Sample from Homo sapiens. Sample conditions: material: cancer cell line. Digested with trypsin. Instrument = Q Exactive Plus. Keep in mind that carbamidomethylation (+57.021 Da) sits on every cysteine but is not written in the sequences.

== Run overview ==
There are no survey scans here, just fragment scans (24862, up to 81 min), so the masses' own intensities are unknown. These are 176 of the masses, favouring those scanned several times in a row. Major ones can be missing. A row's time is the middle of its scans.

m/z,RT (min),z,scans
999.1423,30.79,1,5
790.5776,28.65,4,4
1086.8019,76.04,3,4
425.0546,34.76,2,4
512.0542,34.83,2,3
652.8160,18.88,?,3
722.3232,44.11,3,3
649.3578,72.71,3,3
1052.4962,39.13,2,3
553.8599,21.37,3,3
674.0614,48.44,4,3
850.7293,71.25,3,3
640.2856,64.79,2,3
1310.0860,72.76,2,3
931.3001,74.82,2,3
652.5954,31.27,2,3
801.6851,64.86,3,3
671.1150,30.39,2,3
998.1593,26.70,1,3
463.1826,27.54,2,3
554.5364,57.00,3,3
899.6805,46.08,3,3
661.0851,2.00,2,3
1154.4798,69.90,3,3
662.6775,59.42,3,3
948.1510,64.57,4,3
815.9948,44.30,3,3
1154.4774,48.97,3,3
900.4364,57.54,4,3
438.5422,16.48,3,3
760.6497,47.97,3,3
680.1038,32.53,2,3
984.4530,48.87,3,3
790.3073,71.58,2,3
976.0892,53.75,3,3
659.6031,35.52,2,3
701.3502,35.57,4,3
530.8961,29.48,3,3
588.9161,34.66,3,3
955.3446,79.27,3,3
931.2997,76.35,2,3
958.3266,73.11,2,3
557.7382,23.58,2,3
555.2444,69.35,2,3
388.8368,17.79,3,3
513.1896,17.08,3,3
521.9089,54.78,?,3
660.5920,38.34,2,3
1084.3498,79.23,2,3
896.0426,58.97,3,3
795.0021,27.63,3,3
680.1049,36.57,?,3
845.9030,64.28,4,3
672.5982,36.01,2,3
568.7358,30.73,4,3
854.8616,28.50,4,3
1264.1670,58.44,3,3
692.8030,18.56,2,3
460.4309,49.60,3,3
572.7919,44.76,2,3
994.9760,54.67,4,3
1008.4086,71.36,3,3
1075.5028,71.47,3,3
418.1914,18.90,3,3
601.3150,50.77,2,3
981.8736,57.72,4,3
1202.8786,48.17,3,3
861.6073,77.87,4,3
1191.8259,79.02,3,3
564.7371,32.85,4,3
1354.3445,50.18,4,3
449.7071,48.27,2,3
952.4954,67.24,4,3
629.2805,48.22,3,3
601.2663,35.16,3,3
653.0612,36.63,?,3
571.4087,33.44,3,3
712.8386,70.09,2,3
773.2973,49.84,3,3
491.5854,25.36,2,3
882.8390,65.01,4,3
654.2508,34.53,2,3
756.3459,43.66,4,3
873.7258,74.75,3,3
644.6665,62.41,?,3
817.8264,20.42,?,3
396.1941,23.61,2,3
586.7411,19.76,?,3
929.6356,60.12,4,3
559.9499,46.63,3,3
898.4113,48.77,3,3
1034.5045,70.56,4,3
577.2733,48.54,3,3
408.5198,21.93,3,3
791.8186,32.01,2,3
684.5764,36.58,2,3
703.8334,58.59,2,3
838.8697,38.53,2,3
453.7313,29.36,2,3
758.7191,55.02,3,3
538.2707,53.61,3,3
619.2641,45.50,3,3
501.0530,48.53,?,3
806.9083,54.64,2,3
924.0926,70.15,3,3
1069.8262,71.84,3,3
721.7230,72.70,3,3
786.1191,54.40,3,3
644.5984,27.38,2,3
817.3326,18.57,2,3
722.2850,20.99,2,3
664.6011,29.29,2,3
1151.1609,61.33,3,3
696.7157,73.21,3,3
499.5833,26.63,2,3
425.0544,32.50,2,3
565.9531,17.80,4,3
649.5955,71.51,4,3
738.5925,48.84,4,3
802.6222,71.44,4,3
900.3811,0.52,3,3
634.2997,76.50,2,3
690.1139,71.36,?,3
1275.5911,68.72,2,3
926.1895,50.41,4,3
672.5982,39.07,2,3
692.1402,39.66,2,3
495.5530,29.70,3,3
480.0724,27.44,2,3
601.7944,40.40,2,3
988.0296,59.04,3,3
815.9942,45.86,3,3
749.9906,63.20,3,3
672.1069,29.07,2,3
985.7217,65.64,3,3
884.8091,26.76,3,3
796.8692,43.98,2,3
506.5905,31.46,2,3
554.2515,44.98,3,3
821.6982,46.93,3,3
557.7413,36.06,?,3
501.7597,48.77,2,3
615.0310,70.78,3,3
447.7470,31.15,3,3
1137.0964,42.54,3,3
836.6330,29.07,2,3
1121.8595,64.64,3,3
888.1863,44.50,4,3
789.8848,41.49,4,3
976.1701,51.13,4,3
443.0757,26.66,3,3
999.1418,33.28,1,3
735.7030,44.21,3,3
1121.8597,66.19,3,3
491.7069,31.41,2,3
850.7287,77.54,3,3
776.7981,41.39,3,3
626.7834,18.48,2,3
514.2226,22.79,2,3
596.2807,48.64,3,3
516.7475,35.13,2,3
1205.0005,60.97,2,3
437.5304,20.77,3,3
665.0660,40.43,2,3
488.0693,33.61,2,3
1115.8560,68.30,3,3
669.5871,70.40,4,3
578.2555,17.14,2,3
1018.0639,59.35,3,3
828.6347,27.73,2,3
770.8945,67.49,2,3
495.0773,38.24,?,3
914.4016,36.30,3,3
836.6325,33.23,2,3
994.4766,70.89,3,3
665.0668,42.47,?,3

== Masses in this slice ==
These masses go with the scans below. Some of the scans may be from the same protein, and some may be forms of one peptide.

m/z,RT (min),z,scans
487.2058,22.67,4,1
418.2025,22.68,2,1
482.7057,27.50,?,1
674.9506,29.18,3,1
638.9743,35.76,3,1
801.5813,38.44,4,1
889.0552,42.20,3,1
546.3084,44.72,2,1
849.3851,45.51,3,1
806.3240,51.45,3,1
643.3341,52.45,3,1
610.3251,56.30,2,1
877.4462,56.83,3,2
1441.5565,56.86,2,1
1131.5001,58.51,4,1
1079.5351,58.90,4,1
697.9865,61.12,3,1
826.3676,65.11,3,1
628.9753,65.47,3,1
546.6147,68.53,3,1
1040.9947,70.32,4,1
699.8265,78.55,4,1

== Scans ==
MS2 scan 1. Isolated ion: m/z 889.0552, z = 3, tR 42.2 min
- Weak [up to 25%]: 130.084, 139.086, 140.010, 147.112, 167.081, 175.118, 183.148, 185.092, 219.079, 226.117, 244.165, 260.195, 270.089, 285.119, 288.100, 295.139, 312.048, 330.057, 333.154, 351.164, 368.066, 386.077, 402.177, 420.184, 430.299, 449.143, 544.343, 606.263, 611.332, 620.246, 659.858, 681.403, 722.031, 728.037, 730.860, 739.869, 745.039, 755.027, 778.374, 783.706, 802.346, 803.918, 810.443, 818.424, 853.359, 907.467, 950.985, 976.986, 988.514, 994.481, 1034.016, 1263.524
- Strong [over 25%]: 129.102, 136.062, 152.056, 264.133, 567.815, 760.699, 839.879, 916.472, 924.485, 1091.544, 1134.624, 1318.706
Annotation: y10 1134.624 | y10²⁺ 567.815 | y12 1318.706 | y20-H3PO4²⁺ 1091.544 | y8 924.485 | y1-H2O 129.102 | y16²⁺ 916.472 | y20³⁺ 760.699 | y6 681.403 | y12²⁺ 659.858 | internal PS-H2O 167.081 | y1 147.112 | y13²⁺ 739.869 | y5 544.343 | y13-H2O²⁺ 730.860 | y7 810.443 | b3 386.077 | y11²⁺ 611.332 | b3-H3PO4 288.100 | y1-NH3 130.084 | internal PQ 226.117 | y17-H3PO4²⁺ 950.985 | y2 260.195 | b3-H2O 368.066 | internal PS 185.092 | b2 219.079 | y8-NH3 907.467 | y14²⁺ 803.918 | y4 430.299 | internal SS[Phospho]PP 449.143
Sequence: MSS[Phospho]PPSS[Phospho]PQKCPSPINEHNGLIK
Assignment confidence: 0.95
From: Fibronectin type-III domain-containing protein 3A (FNDC3A, Q9Y2H6)

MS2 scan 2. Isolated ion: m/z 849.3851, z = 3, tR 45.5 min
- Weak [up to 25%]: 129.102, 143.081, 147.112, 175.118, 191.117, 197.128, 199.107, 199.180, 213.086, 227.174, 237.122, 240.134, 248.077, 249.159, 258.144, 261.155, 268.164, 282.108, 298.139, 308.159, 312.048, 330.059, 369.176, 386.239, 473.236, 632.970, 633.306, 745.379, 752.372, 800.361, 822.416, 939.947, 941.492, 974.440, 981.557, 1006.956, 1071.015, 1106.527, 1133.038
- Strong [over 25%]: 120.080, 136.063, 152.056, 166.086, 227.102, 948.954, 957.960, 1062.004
Annotation: y1 166.086 | b18-H3PO4²⁺ 957.960 | imm. F 120.080 | b20-H3PO4²⁺ 1071.015 | internal PEA 298.139 | y2 237.122 | b21-H3PO4²⁺ 1106.527 | b18²⁺ 1006.956 | b8 941.492 | b15²⁺ 822.416 | b2-H2O 240.134 | b2 258.144 | b3 386.239 | b13²⁺ 745.379 | internal PEAA 369.176 | y3 308.159
Sequence: KEKPELSEPSHLNGPSS[Phospho]DPEAAF
Assignment confidence: 0.50
Competing matches: KEKPELSEPSHLNGPS[Phospho]SDPEAAF [0.40]
Localization is not certain.
From: Serine/threonine-protein kinase WNK1 (WNK1, Q9H4A3)

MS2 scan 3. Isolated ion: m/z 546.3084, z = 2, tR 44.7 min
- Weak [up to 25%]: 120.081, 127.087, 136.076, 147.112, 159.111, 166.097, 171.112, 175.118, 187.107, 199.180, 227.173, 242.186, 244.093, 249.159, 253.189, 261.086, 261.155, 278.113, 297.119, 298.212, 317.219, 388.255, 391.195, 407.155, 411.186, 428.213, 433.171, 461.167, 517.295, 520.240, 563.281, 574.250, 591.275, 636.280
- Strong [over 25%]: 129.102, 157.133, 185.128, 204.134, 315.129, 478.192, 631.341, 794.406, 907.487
Annotation: nothing assigned
Sequence: no confident match

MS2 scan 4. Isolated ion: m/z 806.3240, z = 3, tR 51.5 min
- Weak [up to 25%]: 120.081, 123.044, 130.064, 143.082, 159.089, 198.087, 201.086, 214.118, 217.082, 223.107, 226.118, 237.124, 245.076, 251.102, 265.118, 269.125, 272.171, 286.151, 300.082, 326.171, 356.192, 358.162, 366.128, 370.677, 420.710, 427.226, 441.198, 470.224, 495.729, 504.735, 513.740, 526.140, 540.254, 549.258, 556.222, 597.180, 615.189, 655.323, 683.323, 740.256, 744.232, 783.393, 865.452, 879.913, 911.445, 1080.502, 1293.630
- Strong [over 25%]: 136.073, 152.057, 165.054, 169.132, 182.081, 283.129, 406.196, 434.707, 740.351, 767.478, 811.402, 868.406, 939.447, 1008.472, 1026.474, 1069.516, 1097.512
Annotation: b12 1097.512 | y1 182.081 | a12 1069.516 | y2 283.129 | imm. Y 136.073 | b9 868.406 | b9²⁺ 434.707 | b11 1026.474 | b11-H2O 1008.472 | b10 939.447 | b7 740.351 | b8²⁺ 406.196 | b11-H2O²⁺ 504.735 | b6 683.323 | b2 286.151 | internal PVED 441.198 | b12-H2O²⁺ 540.254 | a10 911.445 | internal ED 245.076 | internal PVEDD 556.222 | b10²⁺ 470.224 | internal PVE 326.171 | b14 1293.630 | y2-H2O 265.118 | imm. W 159.089 | b7²⁺ 370.677 | b11²⁺ 513.740 | b2-NH3 269.125 | b12²⁺ 549.258 | internal ED-CO 217.082 | internal AE 201.086
Sequence: REPGGWGAGASAPVEDDS[Phospho]DAETY
Assignment confidence: 0.98
From: Cell death regulator Aven (AVEN, Q9NQS1)

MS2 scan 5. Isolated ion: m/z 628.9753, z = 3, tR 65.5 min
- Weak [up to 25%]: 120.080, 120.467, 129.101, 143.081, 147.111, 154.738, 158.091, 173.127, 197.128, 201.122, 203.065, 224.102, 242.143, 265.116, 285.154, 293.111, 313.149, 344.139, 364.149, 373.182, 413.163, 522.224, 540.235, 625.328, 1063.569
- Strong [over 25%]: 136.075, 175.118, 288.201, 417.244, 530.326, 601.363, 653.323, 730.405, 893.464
Annotation: y5 601.363 | y7 893.464 | y6 730.405 | imm. Y 136.075 | y2 288.201 | y4 530.326 | y3 417.244 | y1 175.118 | internal VP 197.128 | b2 143.081 | y9 1063.569 | internal YE 293.111 | internal YE-CO 265.116 | internal PSGA 313.149 | internal YEA 364.149 | y1-NH3 158.091
Sequence: AAVPSGAS[Phospho]TGIYEALELR
Assignment confidence: 0.45
Competing matches: AAVPS[Phospho]GASTGIYEALELR [0.40]; AAVPSGAST[Phospho]GIYEALELR [0.10]
Localization is not certain.
From: Alpha-enolase (ENO1, P06733) (or a close relative)

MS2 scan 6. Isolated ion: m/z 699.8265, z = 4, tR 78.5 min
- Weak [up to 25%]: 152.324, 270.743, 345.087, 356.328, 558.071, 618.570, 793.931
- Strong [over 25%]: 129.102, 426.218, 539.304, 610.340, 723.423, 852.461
Annotation: y5 610.340 | y3 426.218 | y4 539.304 | y6 723.423 | y7 852.461
Sequence: S[Phospho]KLDWESFKEEEGIGEELAIHNR
Assignment confidence: 0.45
Competing matches: SKLDWES[Phospho]FKEEEGIGEELAIHNR [0.10]
Localization is not certain.
From: Craniofacial development protein 1 (CFDP1, Q9UEE9), if the peptide is right

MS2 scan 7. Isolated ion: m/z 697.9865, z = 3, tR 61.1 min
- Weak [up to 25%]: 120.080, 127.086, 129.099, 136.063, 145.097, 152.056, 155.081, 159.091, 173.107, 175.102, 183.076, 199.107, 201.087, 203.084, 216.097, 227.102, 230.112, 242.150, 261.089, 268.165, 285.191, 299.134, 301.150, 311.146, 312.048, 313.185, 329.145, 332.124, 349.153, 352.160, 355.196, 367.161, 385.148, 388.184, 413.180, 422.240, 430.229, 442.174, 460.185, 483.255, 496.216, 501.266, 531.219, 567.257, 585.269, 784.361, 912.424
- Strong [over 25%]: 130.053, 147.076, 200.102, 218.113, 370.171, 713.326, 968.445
Annotation: nothing assigned
Sequence: no peptide assigned

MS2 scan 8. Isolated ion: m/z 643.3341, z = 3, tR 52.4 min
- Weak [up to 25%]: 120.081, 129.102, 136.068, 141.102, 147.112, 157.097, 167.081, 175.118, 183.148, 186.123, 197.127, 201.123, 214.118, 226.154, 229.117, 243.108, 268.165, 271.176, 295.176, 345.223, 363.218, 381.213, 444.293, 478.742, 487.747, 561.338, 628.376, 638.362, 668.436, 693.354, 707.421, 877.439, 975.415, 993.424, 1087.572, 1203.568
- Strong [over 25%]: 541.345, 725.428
Annotation: y7 725.428 | y5 541.345 | b9-H2O 975.415 | a2 201.123 | y5²⁺ 271.176 | y6 628.376 | b9 993.424 | y7²⁺ 363.218 | y7-H2O 707.421 | y3 345.223 | b2 229.117 | y1 175.118 | internal PK 226.154 | internal PV 197.127 | y4 444.293 | b17²⁺ 877.439 | internal PSPV 381.213 | b11 1203.568
Sequence: DLSTS[Phospho]PKPSPIPSPVLGR
Assignment confidence: 0.55
Competing matches: DLS[Phospho]TSPKPSPIPSPVLGR [0.15]; DLST[Phospho]SPKPSPIPSPVLGR [0.15]; DLSTSPKPS[Phospho]PIPSPVLGR [0.05]
Localization is not certain.
From: EH domain-binding protein 1 (EHBP1, Q8NDI1)

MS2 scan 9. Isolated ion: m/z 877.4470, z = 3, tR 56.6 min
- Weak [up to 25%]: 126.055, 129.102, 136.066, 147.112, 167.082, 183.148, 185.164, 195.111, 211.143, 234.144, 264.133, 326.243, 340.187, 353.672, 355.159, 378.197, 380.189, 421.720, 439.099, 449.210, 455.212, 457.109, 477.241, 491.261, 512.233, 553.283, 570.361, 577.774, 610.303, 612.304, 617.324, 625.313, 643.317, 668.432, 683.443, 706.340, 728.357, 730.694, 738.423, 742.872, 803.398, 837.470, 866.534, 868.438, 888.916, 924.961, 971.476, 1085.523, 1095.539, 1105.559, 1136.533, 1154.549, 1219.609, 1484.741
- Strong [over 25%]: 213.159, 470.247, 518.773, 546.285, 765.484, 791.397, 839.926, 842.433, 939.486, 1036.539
Annotation: y7 765.484 | b7 683.443 | y6 668.432 | y1-H2O 129.102 | y8 866.534 | b6 570.361 | y1 147.112 | y17-H3PO4²⁺ 924.961
Sequence: KASLVALPEQTAS[Phospho]EEETPPPLLTK via the M+1 peak
Assignment confidence: 0.35
Competing matches: KASLVALPEQT[Phospho]ASEEETPPPLLTK via the M+1 peak [0.15]; KASLVALPEQTASEEET[Phospho]PPPLLTK via the M+1 peak [0.05]
Localization is not certain.
From: Apoptotic chromatin condensation inducer in the nucleus (ACIN1, Q9UKV3), if the peptide is right

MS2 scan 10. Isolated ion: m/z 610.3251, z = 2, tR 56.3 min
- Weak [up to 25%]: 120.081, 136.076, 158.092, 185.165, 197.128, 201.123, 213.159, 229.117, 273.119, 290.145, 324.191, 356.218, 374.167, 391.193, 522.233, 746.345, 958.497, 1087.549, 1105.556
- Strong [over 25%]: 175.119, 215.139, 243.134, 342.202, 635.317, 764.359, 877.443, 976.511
Annotation: nothing assigned
Sequence: no reliable match

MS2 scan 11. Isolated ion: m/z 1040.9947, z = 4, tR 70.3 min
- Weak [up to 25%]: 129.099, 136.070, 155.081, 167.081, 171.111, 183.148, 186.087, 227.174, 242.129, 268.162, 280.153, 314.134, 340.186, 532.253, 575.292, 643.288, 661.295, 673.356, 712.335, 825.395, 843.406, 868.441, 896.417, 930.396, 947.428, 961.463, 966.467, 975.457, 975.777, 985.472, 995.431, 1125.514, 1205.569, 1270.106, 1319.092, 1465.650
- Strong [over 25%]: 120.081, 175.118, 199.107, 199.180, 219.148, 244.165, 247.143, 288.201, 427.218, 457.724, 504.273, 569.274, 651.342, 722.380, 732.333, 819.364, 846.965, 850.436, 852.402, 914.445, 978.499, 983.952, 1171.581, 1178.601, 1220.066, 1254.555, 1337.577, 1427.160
Annotation: imm. F 120.081 | y7 850.436 | y6 722.380 | a2 219.148 | y8 978.499 | y5 651.342 | y10 1178.601 | y4 504.273 | b2 247.143 | y2 288.201 | internal PSEI 427.218 | y1 175.118 | b6 673.356 | internal PSEITD 643.288 | y8-NH3 961.463 | y27²⁺ 1465.650 | internal PSE 314.134
Sequence: VFPSEITDTVAASTAQS[Phospho]PGM[Oxidation]NLSHSASSLSLQQAFSELR
Assignment confidence: 0.40
Competing matches: VFPSEITDTVAAS[Phospho]TAQSPGM[Oxidation]NLSHSASSLSLQQAFSELR [0.10]; VFPSEITDT[Phospho]VAASTAQSPGM[Oxidation]NLSHSASSLSLQQAFSELR [0.10]; VFPSEITDTVAASTAQSPGM[Oxidation]NLSHSAS[Phospho]SLSLQQAFSELR [0.05]
Localization is not certain.
From: Serine/threonine-protein kinase WNK1 (WNK1, Q9H4A3), if the peptide is right

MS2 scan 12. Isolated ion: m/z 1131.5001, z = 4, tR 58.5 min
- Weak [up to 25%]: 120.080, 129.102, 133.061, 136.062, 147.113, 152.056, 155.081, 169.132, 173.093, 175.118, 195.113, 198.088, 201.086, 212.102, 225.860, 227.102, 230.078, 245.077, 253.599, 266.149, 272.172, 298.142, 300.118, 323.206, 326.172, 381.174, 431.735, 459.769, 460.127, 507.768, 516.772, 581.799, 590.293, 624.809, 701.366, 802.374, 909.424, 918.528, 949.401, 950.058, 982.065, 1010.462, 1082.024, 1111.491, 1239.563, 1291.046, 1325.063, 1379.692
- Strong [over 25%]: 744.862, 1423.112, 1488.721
Annotation: y12²⁺ 744.862 | y12 1488.721 | y19²⁺ 1111.491 | y17²⁺ 1010.462 | internal PPK 323.206 | y13²⁺ 802.374 | y7 918.528 | y7²⁺ 459.769 | y1 175.118 | b2 201.086 | y15²⁺ 909.424 | a2 173.093 | y22²⁺ 1291.046 | y9²⁺ 581.799 | internal EP 227.102 | y2 272.172 | internal PP 195.113 | internal DE 245.077 | b3 298.142 | internal PEV 326.172 | imm. F 120.080 | internal PN 212.102 | internal ND 230.078
Sequence: AEPPKPEVVDSTES[Phospho]IPVSDEDSDAMVDDPNDEDFVPFRPR
Assignment confidence: 0.30
Competing matches: AEPPKPEVVDS[Phospho]TESIPVSDEDSDAMVDDPNDEDFVPFRPR [0.25]; AEPPKPEVVDSTESIPVS[Phospho]DEDSDAMVDDPNDEDFVPFRPR [0.25]; AEPPKPEVVDST[Phospho]ESIPVSDEDSDAMVDDPNDEDFVPFRPR [0.10]
Localization is not certain.
From: Zinc finger MYM-type protein 3 (ZMYM3, Q14202)

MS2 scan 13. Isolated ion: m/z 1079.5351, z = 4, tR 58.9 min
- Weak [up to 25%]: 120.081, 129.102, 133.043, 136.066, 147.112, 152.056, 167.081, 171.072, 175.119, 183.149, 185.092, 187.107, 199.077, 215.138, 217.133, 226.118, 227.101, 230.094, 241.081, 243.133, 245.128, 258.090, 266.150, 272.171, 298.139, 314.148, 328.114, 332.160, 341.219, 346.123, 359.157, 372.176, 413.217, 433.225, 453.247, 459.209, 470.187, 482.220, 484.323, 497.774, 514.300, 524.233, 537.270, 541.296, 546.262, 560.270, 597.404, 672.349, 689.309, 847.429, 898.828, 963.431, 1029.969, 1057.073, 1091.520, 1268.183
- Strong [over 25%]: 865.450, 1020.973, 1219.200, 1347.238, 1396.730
Annotation: y23-H3PO4²⁺ 1219.200 | y8-H3PO4 865.450 | y25²⁺ 1396.730 | y23²⁺ 1268.183 | y8 963.431 | y1-H2O 129.102 | b2 243.133 | y9²⁺ 546.262 | imm. F 120.081 | a2 215.138 | y8-H3PO4²⁺ 433.225 | internal SPF-H2O 314.148 | internal SPF 332.160 | y9 1091.520 | internal PFSVEE 689.309 | b3 372.176 | b4 459.209 | internal EES-H2O 328.114 | internal EES 346.123 | internal PFSVE 560.270 | y1 147.112 | y8²⁺ 482.220 | imm. C(cam) 133.043
Sequence: IEESPFSVEESSTTPCPLLTGGRPLPTLEVKPPDRPS[Phospho]SK
Assignment confidence: 0.30
Competing matches: IEESPFSVEESSTTPCPLLTGGRPLPTLEVKPPDRPSS[Phospho]K [0.25]
Localization is not certain.
From: Splicing factor, suppressor of white-apricot homolog (SFSWAP, Q12872), if the peptide is right

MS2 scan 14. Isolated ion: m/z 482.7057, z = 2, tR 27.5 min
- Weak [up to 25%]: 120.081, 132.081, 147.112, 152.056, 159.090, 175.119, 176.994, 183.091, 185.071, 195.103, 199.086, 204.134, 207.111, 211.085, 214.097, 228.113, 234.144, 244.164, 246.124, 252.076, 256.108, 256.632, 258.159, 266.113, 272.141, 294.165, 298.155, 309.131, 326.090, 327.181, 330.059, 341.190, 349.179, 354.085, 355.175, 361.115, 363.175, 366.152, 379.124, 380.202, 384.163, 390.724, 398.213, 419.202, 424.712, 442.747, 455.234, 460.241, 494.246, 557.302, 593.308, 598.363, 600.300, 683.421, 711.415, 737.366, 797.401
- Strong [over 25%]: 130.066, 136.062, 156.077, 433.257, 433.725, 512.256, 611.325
Annotation: y6 512.256 | y7 611.325 | b2-H3PO4 256.108 | y8 797.401 | internal GGGH 309.131 | a2 326.090 | y5 455.234 | imm. W 159.090 | y2 204.134 | b3-H3PO4 355.175 | y3 341.190 | y1 147.112 | y6²⁺ 256.632 | y4-H2O 380.202 | y4 398.213 | b2 354.085
Sequence: S[Phospho]WVGGGHGK
Assignment confidence: 0.99
From: Protein CLEC16A (CLEC16A, Q2KHT3)

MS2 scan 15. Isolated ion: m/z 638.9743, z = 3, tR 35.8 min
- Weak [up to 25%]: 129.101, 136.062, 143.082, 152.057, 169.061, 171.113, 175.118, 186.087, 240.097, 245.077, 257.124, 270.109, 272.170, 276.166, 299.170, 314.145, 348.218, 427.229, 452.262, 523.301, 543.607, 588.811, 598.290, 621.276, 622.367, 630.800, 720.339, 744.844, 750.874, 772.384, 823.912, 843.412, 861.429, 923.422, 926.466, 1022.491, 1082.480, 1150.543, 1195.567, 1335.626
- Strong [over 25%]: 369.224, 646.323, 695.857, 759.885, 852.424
Annotation: y3 369.224 | y16-H3PO4²⁺ 852.424 | y14-H3PO4²⁺ 759.885 | y13-H3PO4²⁺ 695.857 | y12-H3PO4²⁺ 646.323 | y5-H3PO4 523.301 | y1 175.118 | y6-H3PO4 622.367 | y11-H3PO4²⁺ 588.811 | y13²⁺ 744.844 | y4-H3PO4 452.262 | b3 299.170 | internal PGD 270.109 | b8 926.466 | internal GQ 186.087 | y15-H3PO4²⁺ 823.912 | b11 1195.567 | y6 720.339 | b2 171.113 | b11²⁺ 598.290 | y5 621.276 | y2 272.170 | internal GQQ 314.145 | internal QQ 257.124 | b4 427.229
Sequence: IGQQVDREPGDVAT[Phospho]PPR
Assignment confidence: 0.99
From: Origin recognition complex subunit 6 (ORC6, Q9Y5N6)

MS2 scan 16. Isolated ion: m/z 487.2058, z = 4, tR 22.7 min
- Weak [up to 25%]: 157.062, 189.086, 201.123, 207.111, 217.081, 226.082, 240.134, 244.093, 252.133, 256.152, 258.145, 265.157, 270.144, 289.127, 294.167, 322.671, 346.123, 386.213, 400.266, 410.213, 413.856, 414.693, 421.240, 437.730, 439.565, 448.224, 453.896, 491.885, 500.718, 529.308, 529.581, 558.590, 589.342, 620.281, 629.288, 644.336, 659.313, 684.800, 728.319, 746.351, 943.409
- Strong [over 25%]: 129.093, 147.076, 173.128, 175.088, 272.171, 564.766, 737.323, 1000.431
Annotation: y13-H3PO4²⁺ 737.323 | internal SI-CO 173.128 | y2 272.171 | y9-H3PO4 1000.431 | a2 147.076 | y10-H3PO4²⁺ 564.766 | y4-H2O²⁺ 256.152 | y9-H3PO4²⁺ 500.718 | y11-H3PO4²⁺ 629.288 | internal EK-H2O 240.134 | y4 529.308 | internal SE 217.081 | y3 400.266 | internal SI 201.123 | y5²⁺ 322.671 | y5 644.336 | y4²⁺ 265.157 | y8-H3PO4 943.409 | b2-H2O 157.062 | internal SE-CO 189.086 | y7-H3PO4²⁺ 414.693 | internal SEE 346.123 | b3-H2O 244.093 | internal EK 258.145
Sequence: SSSISEEKGDS[Phospho]DDEKPR
Assignment confidence: 0.99
From: Apoptotic chromatin condensation inducer in the nucleus (ACIN1, Q9UKV3)

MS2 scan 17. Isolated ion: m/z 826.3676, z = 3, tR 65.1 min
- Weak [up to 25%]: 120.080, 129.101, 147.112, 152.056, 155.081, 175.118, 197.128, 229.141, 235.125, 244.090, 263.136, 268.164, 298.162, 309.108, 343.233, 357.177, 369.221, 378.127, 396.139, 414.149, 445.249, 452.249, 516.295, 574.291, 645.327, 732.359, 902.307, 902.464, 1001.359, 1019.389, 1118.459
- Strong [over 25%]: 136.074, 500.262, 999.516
Annotation: y10 999.516 | imm. Y 136.074 | y10²⁺ 500.262 | y7 732.359 | y9 902.464 | internal PG 155.081 | y4 445.249 | b10-H3PO4 1118.459 | y6 645.327 | b9-H3PO4 1019.389 | imm. F 120.080 | y5 574.291 | internal VY 263.136 | y1 175.118 | internal PGI 268.164 | internal VP 197.128
Sequence: DFSDEEQS[Phospho]VVYVPGISAEGNVR
Assignment confidence: 0.50
Competing matches: DFS[Phospho]DEEQSVVYVPGISAEGNVR [0.30]; DFSDEEQSVVY[Phospho]VPGISAEGNVR [0.10]
Localization is not certain.
From: Protein hinderin (KIAA1328, Q86T90)

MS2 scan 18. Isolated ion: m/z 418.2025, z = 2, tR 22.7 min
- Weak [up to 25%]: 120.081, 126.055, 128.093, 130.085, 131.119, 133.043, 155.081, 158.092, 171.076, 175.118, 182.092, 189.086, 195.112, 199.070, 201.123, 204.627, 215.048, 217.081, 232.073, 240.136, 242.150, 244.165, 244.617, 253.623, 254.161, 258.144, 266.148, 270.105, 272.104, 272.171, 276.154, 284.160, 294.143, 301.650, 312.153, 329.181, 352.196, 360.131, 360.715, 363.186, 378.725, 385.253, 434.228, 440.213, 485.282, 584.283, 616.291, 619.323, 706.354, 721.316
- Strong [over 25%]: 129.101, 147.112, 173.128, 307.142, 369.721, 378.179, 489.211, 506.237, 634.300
Annotation: y4-NH3 489.211 | y3 378.179 | internal SL-CO 173.128 | y2 307.142 | y4 506.237 | y1 147.112 | y1-H2O 129.101 | y5 619.323 | b2-H2O 199.070 | internal LQ 242.150 | y1-NH3 130.085 | b3-H2O 312.153 | internal AC 232.073 | internal SLQ 329.181 | internal SL 201.123 | b4-H2O 440.213 | y6 706.354 | imm. C(cam) 133.043 | a2 189.086 | internal QAC 360.131 | b2 217.081 | y5-NH3²⁺ 301.650 | y4²⁺ 253.623
Sequence: ESLQACK
Assignment confidence: 0.75
Competing matches: ESIQACK [0.20]
I/L variants: identical fragment masses.
From: Alpha-enolase (ENO1, P06733) (or a close relative)

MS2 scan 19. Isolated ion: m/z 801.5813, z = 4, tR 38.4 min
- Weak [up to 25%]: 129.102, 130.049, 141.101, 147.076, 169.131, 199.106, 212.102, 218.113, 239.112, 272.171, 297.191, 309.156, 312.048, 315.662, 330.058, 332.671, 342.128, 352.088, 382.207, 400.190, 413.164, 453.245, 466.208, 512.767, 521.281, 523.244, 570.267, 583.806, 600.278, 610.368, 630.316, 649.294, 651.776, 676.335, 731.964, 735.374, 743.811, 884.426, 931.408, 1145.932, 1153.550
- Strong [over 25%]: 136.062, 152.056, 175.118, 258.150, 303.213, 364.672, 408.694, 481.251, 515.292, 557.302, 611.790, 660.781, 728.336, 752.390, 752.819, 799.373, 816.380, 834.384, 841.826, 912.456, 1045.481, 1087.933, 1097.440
Annotation: y20-H3PO4²⁺ 1097.440 | y2 303.213 | y4 515.292 | b8 799.373 | b7 728.336 | b9 912.456 | y7²⁺ 408.694 | y4²⁺ 258.150 | y7 816.380 | y1 175.118 | y15-H3PO4²⁺ 841.826 | internal PED 342.128 | y5 630.316 | internal PEDA 413.164 | y8 931.408 | a2 141.101 | b6 600.278 | y8²⁺ 466.208 | internal PGVQ 382.207 | internal PEDAVH 649.294 | b5 453.245 | y5²⁺ 315.662 | b8-CH4SO 735.374
Sequence: APGVQM[Oxidation]QAIPEDAVHEDS[Phospho]GDEDGEDPDKR
Assignment confidence: 0.90
From: Histone deacetylase 2 (HDAC2, Q92769)

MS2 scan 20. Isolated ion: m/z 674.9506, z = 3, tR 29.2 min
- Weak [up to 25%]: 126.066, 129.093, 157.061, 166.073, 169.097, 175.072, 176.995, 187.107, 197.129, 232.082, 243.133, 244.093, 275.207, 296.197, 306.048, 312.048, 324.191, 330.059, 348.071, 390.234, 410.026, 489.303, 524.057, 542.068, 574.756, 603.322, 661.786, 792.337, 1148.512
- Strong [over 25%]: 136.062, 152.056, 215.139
Annotation: a2 215.139 | y16-H3PO4²⁺ 792.337 | b2 243.133 | y2 275.207 | y11-H3PO4 1148.512 | y13-H3PO4²⁺ 661.786 | y3 390.234 | y4 489.303 | b3-H2O 324.191 | y11-H3PO4²⁺ 574.756 | y3-NH3²⁺ 187.107
Sequence: ELVSSSSSGS[Phospho]DSDSEVDKK
Assignment confidence: 0.40
Competing matches: ELVSSSSSGSDS[Phospho]DSEVDKK [0.25]; ELVSSSSSGSDSDS[Phospho]EVDKK [0.20]
Localization is not certain.
From: Activated RNA polymerase II transcriptional coactivator p15 (SUB1, P53999)

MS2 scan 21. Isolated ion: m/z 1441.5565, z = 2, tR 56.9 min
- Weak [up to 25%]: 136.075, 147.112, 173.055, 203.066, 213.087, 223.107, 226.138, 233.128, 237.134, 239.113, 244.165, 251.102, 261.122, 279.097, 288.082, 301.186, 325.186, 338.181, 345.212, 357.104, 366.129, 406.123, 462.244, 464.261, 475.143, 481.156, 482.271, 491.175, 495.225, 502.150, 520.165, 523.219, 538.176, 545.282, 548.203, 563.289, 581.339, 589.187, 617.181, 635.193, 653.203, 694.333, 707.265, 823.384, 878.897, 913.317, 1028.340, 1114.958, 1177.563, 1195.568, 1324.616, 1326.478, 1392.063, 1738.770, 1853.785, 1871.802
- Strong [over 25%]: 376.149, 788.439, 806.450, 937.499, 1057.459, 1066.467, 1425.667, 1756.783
Annotation: y7 806.450 | y18-H3PO4²⁺ 1066.467 | internal YDP 376.149 | y15-H3PO4 1756.783 | y12 1425.667 | y7-H2O 788.439 | y2 244.165 | internal PQVHT 563.289 | y16-H3PO4 1871.802 | y4-H2O 464.261 | y3 345.212 | y4 482.271 | internal DPYD 491.175 | b6 653.203 | y11 1324.616 | internal HT 239.113 | y10 1195.568 | internal PY-CO 233.128 | y15-H3PO4²⁺ 878.897 | b4-H2O 357.104 | b6-H2O 635.193 | imm. Y 136.075 | b3 288.082 | b8 913.317 | b5-H2O 520.165 | internal DSY 366.129 | y5 581.339 | internal PQVH 462.244 | internal PY 261.122 | b9 1028.340 | y1 147.112 | internal SY-CO 223.107 | internal PQV 325.186 | internal PYDF 523.219 | internal VHT 338.181 | y10-H2O 1177.563 | internal YD 279.097 | b2 173.055 | b5 538.176 | internal DSYD 481.156 | internal DS 203.066 | internal SY 251.102 | internal VH 237.134 | internal DP 213.087
Sequence: DGDSYDPYDFS[Phospho]DTEEEMPQVHTPK
Assignment confidence: 0.99
From: DNA replication licensing factor MCM3 (MCM3, P25205)

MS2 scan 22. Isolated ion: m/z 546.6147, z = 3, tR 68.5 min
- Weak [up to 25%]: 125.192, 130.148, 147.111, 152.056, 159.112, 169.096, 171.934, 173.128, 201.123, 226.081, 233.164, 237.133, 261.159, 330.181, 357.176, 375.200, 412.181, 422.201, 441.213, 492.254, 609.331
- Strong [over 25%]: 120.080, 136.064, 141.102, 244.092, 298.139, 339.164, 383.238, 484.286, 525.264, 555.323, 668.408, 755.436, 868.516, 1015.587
Annotation: y7 755.436 | y8 868.516 | imm. F 120.080 | y5 555.323 | y9 1015.587 | internal EN 244.092 | internal ENL-H2O 339.164 | y6 668.408 | b5-H3PO4 525.264 | b3-H3PO4 298.139 | y3 383.238 | y4 484.286 | b2-H3PO4 169.096 | internal ENL 357.176 | internal LS 201.123 | b4-H3PO4 412.181 | internal LF 261.159 | internal EN-H2O 226.081 | internal NLF 375.200 | internal HV 237.133 | internal LS-CO 173.128 | y1 147.111 | internal LF-CO 233.164
Sequence: S[Phospho]VENLFLSLATHVK
Assignment confidence: 0.99
From: Synaptotagmin-like protein 3 (SYTL3, Q4VX76)

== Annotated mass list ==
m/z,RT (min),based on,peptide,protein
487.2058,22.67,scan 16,SSSISEEKGDS[Phospho]DDEKPR,ACIN1
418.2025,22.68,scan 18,ESLQACK (I or L uncertain),ENO1 (or a close relative)
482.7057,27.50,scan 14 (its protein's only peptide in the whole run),S[Phospho]WVGGGHGK,CLEC16A (rests on one peptide)
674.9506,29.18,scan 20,ELVSSSSSGS[Phospho]DSDSEVDKK (site uncertain),SUB1
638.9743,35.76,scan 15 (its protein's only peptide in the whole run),IGQQVDREPGDVAT[Phospho]PPR,ORC6 (rests on one peptide)
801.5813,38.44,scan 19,APGVQM[Oxidation]QAIPEDAVHEDS[Phospho]GDEDGEDPDKR,HDAC2
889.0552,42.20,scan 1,MSS[Phospho]PPSS[Phospho]PQKCPSPINEHNGLIK,FNDC3A
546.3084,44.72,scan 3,unassigned,-
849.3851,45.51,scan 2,KEKPELSEPSHLNGPSS[Phospho]DPEAAF (site uncertain),WNK1
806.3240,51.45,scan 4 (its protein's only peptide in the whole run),REPGGWGAGASAPVEDDS[Phospho]DAETY,AVEN (rests on one peptide)
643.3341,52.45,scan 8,DLSTS[Phospho]PKPSPIPSPVLGR (site uncertain),EHBP1
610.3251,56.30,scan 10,unassigned,-
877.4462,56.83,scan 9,KASLVALPEQTAS[Phospho]EEETPPPLLTK via the M+1 peak (only a guess),"ACIN1, if the peptide is right"
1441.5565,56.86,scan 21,DGDSYDPYDFS[Phospho]DTEEEMPQVHTPK,MCM3
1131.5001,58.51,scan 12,AEPPKPEVVDSTES[Phospho]IPVSDEDSDAMVDDPNDEDFVPFRPR (site uncertain),ZMYM3
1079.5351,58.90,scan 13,IEESPFSVEESSTTPCPLLTGGRPLPTLEVKPPDRPS[Phospho]SK (only a guess),"SFSWAP, if the peptide is right"
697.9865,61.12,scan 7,unassigned,-
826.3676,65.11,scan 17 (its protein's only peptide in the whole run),DFSDEEQS[Phospho]VVYVPGISAEGNVR (site uncertain),KIAA1328 (rests on one peptide)
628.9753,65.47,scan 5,AAVPSGAS[Phospho]TGIYEALELR (site uncertain),ENO1 (or a close relative)
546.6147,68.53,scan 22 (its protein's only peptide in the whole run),S[Phospho]VENLFLSLATHVK,SYTL3 (rests on one peptide)
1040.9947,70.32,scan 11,VFPSEITDTVAASTAQS[Phospho]PGM[Oxidation]NLSHSASSLSLQQAFSELR (only a guess),"WNK1, if the peptide is right"
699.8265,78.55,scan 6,S[Phospho]KLDWESFKEEEGIGEELAIHNR (only a guess),"CFDP1, if the peptide is right"

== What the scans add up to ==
- Scans 5 and 18: 2 peptides of Alpha-enolase (ENO1, P06733). These scans cover residues 33-50 and 352-358 of its 434 residues. Each could also come from a close relative.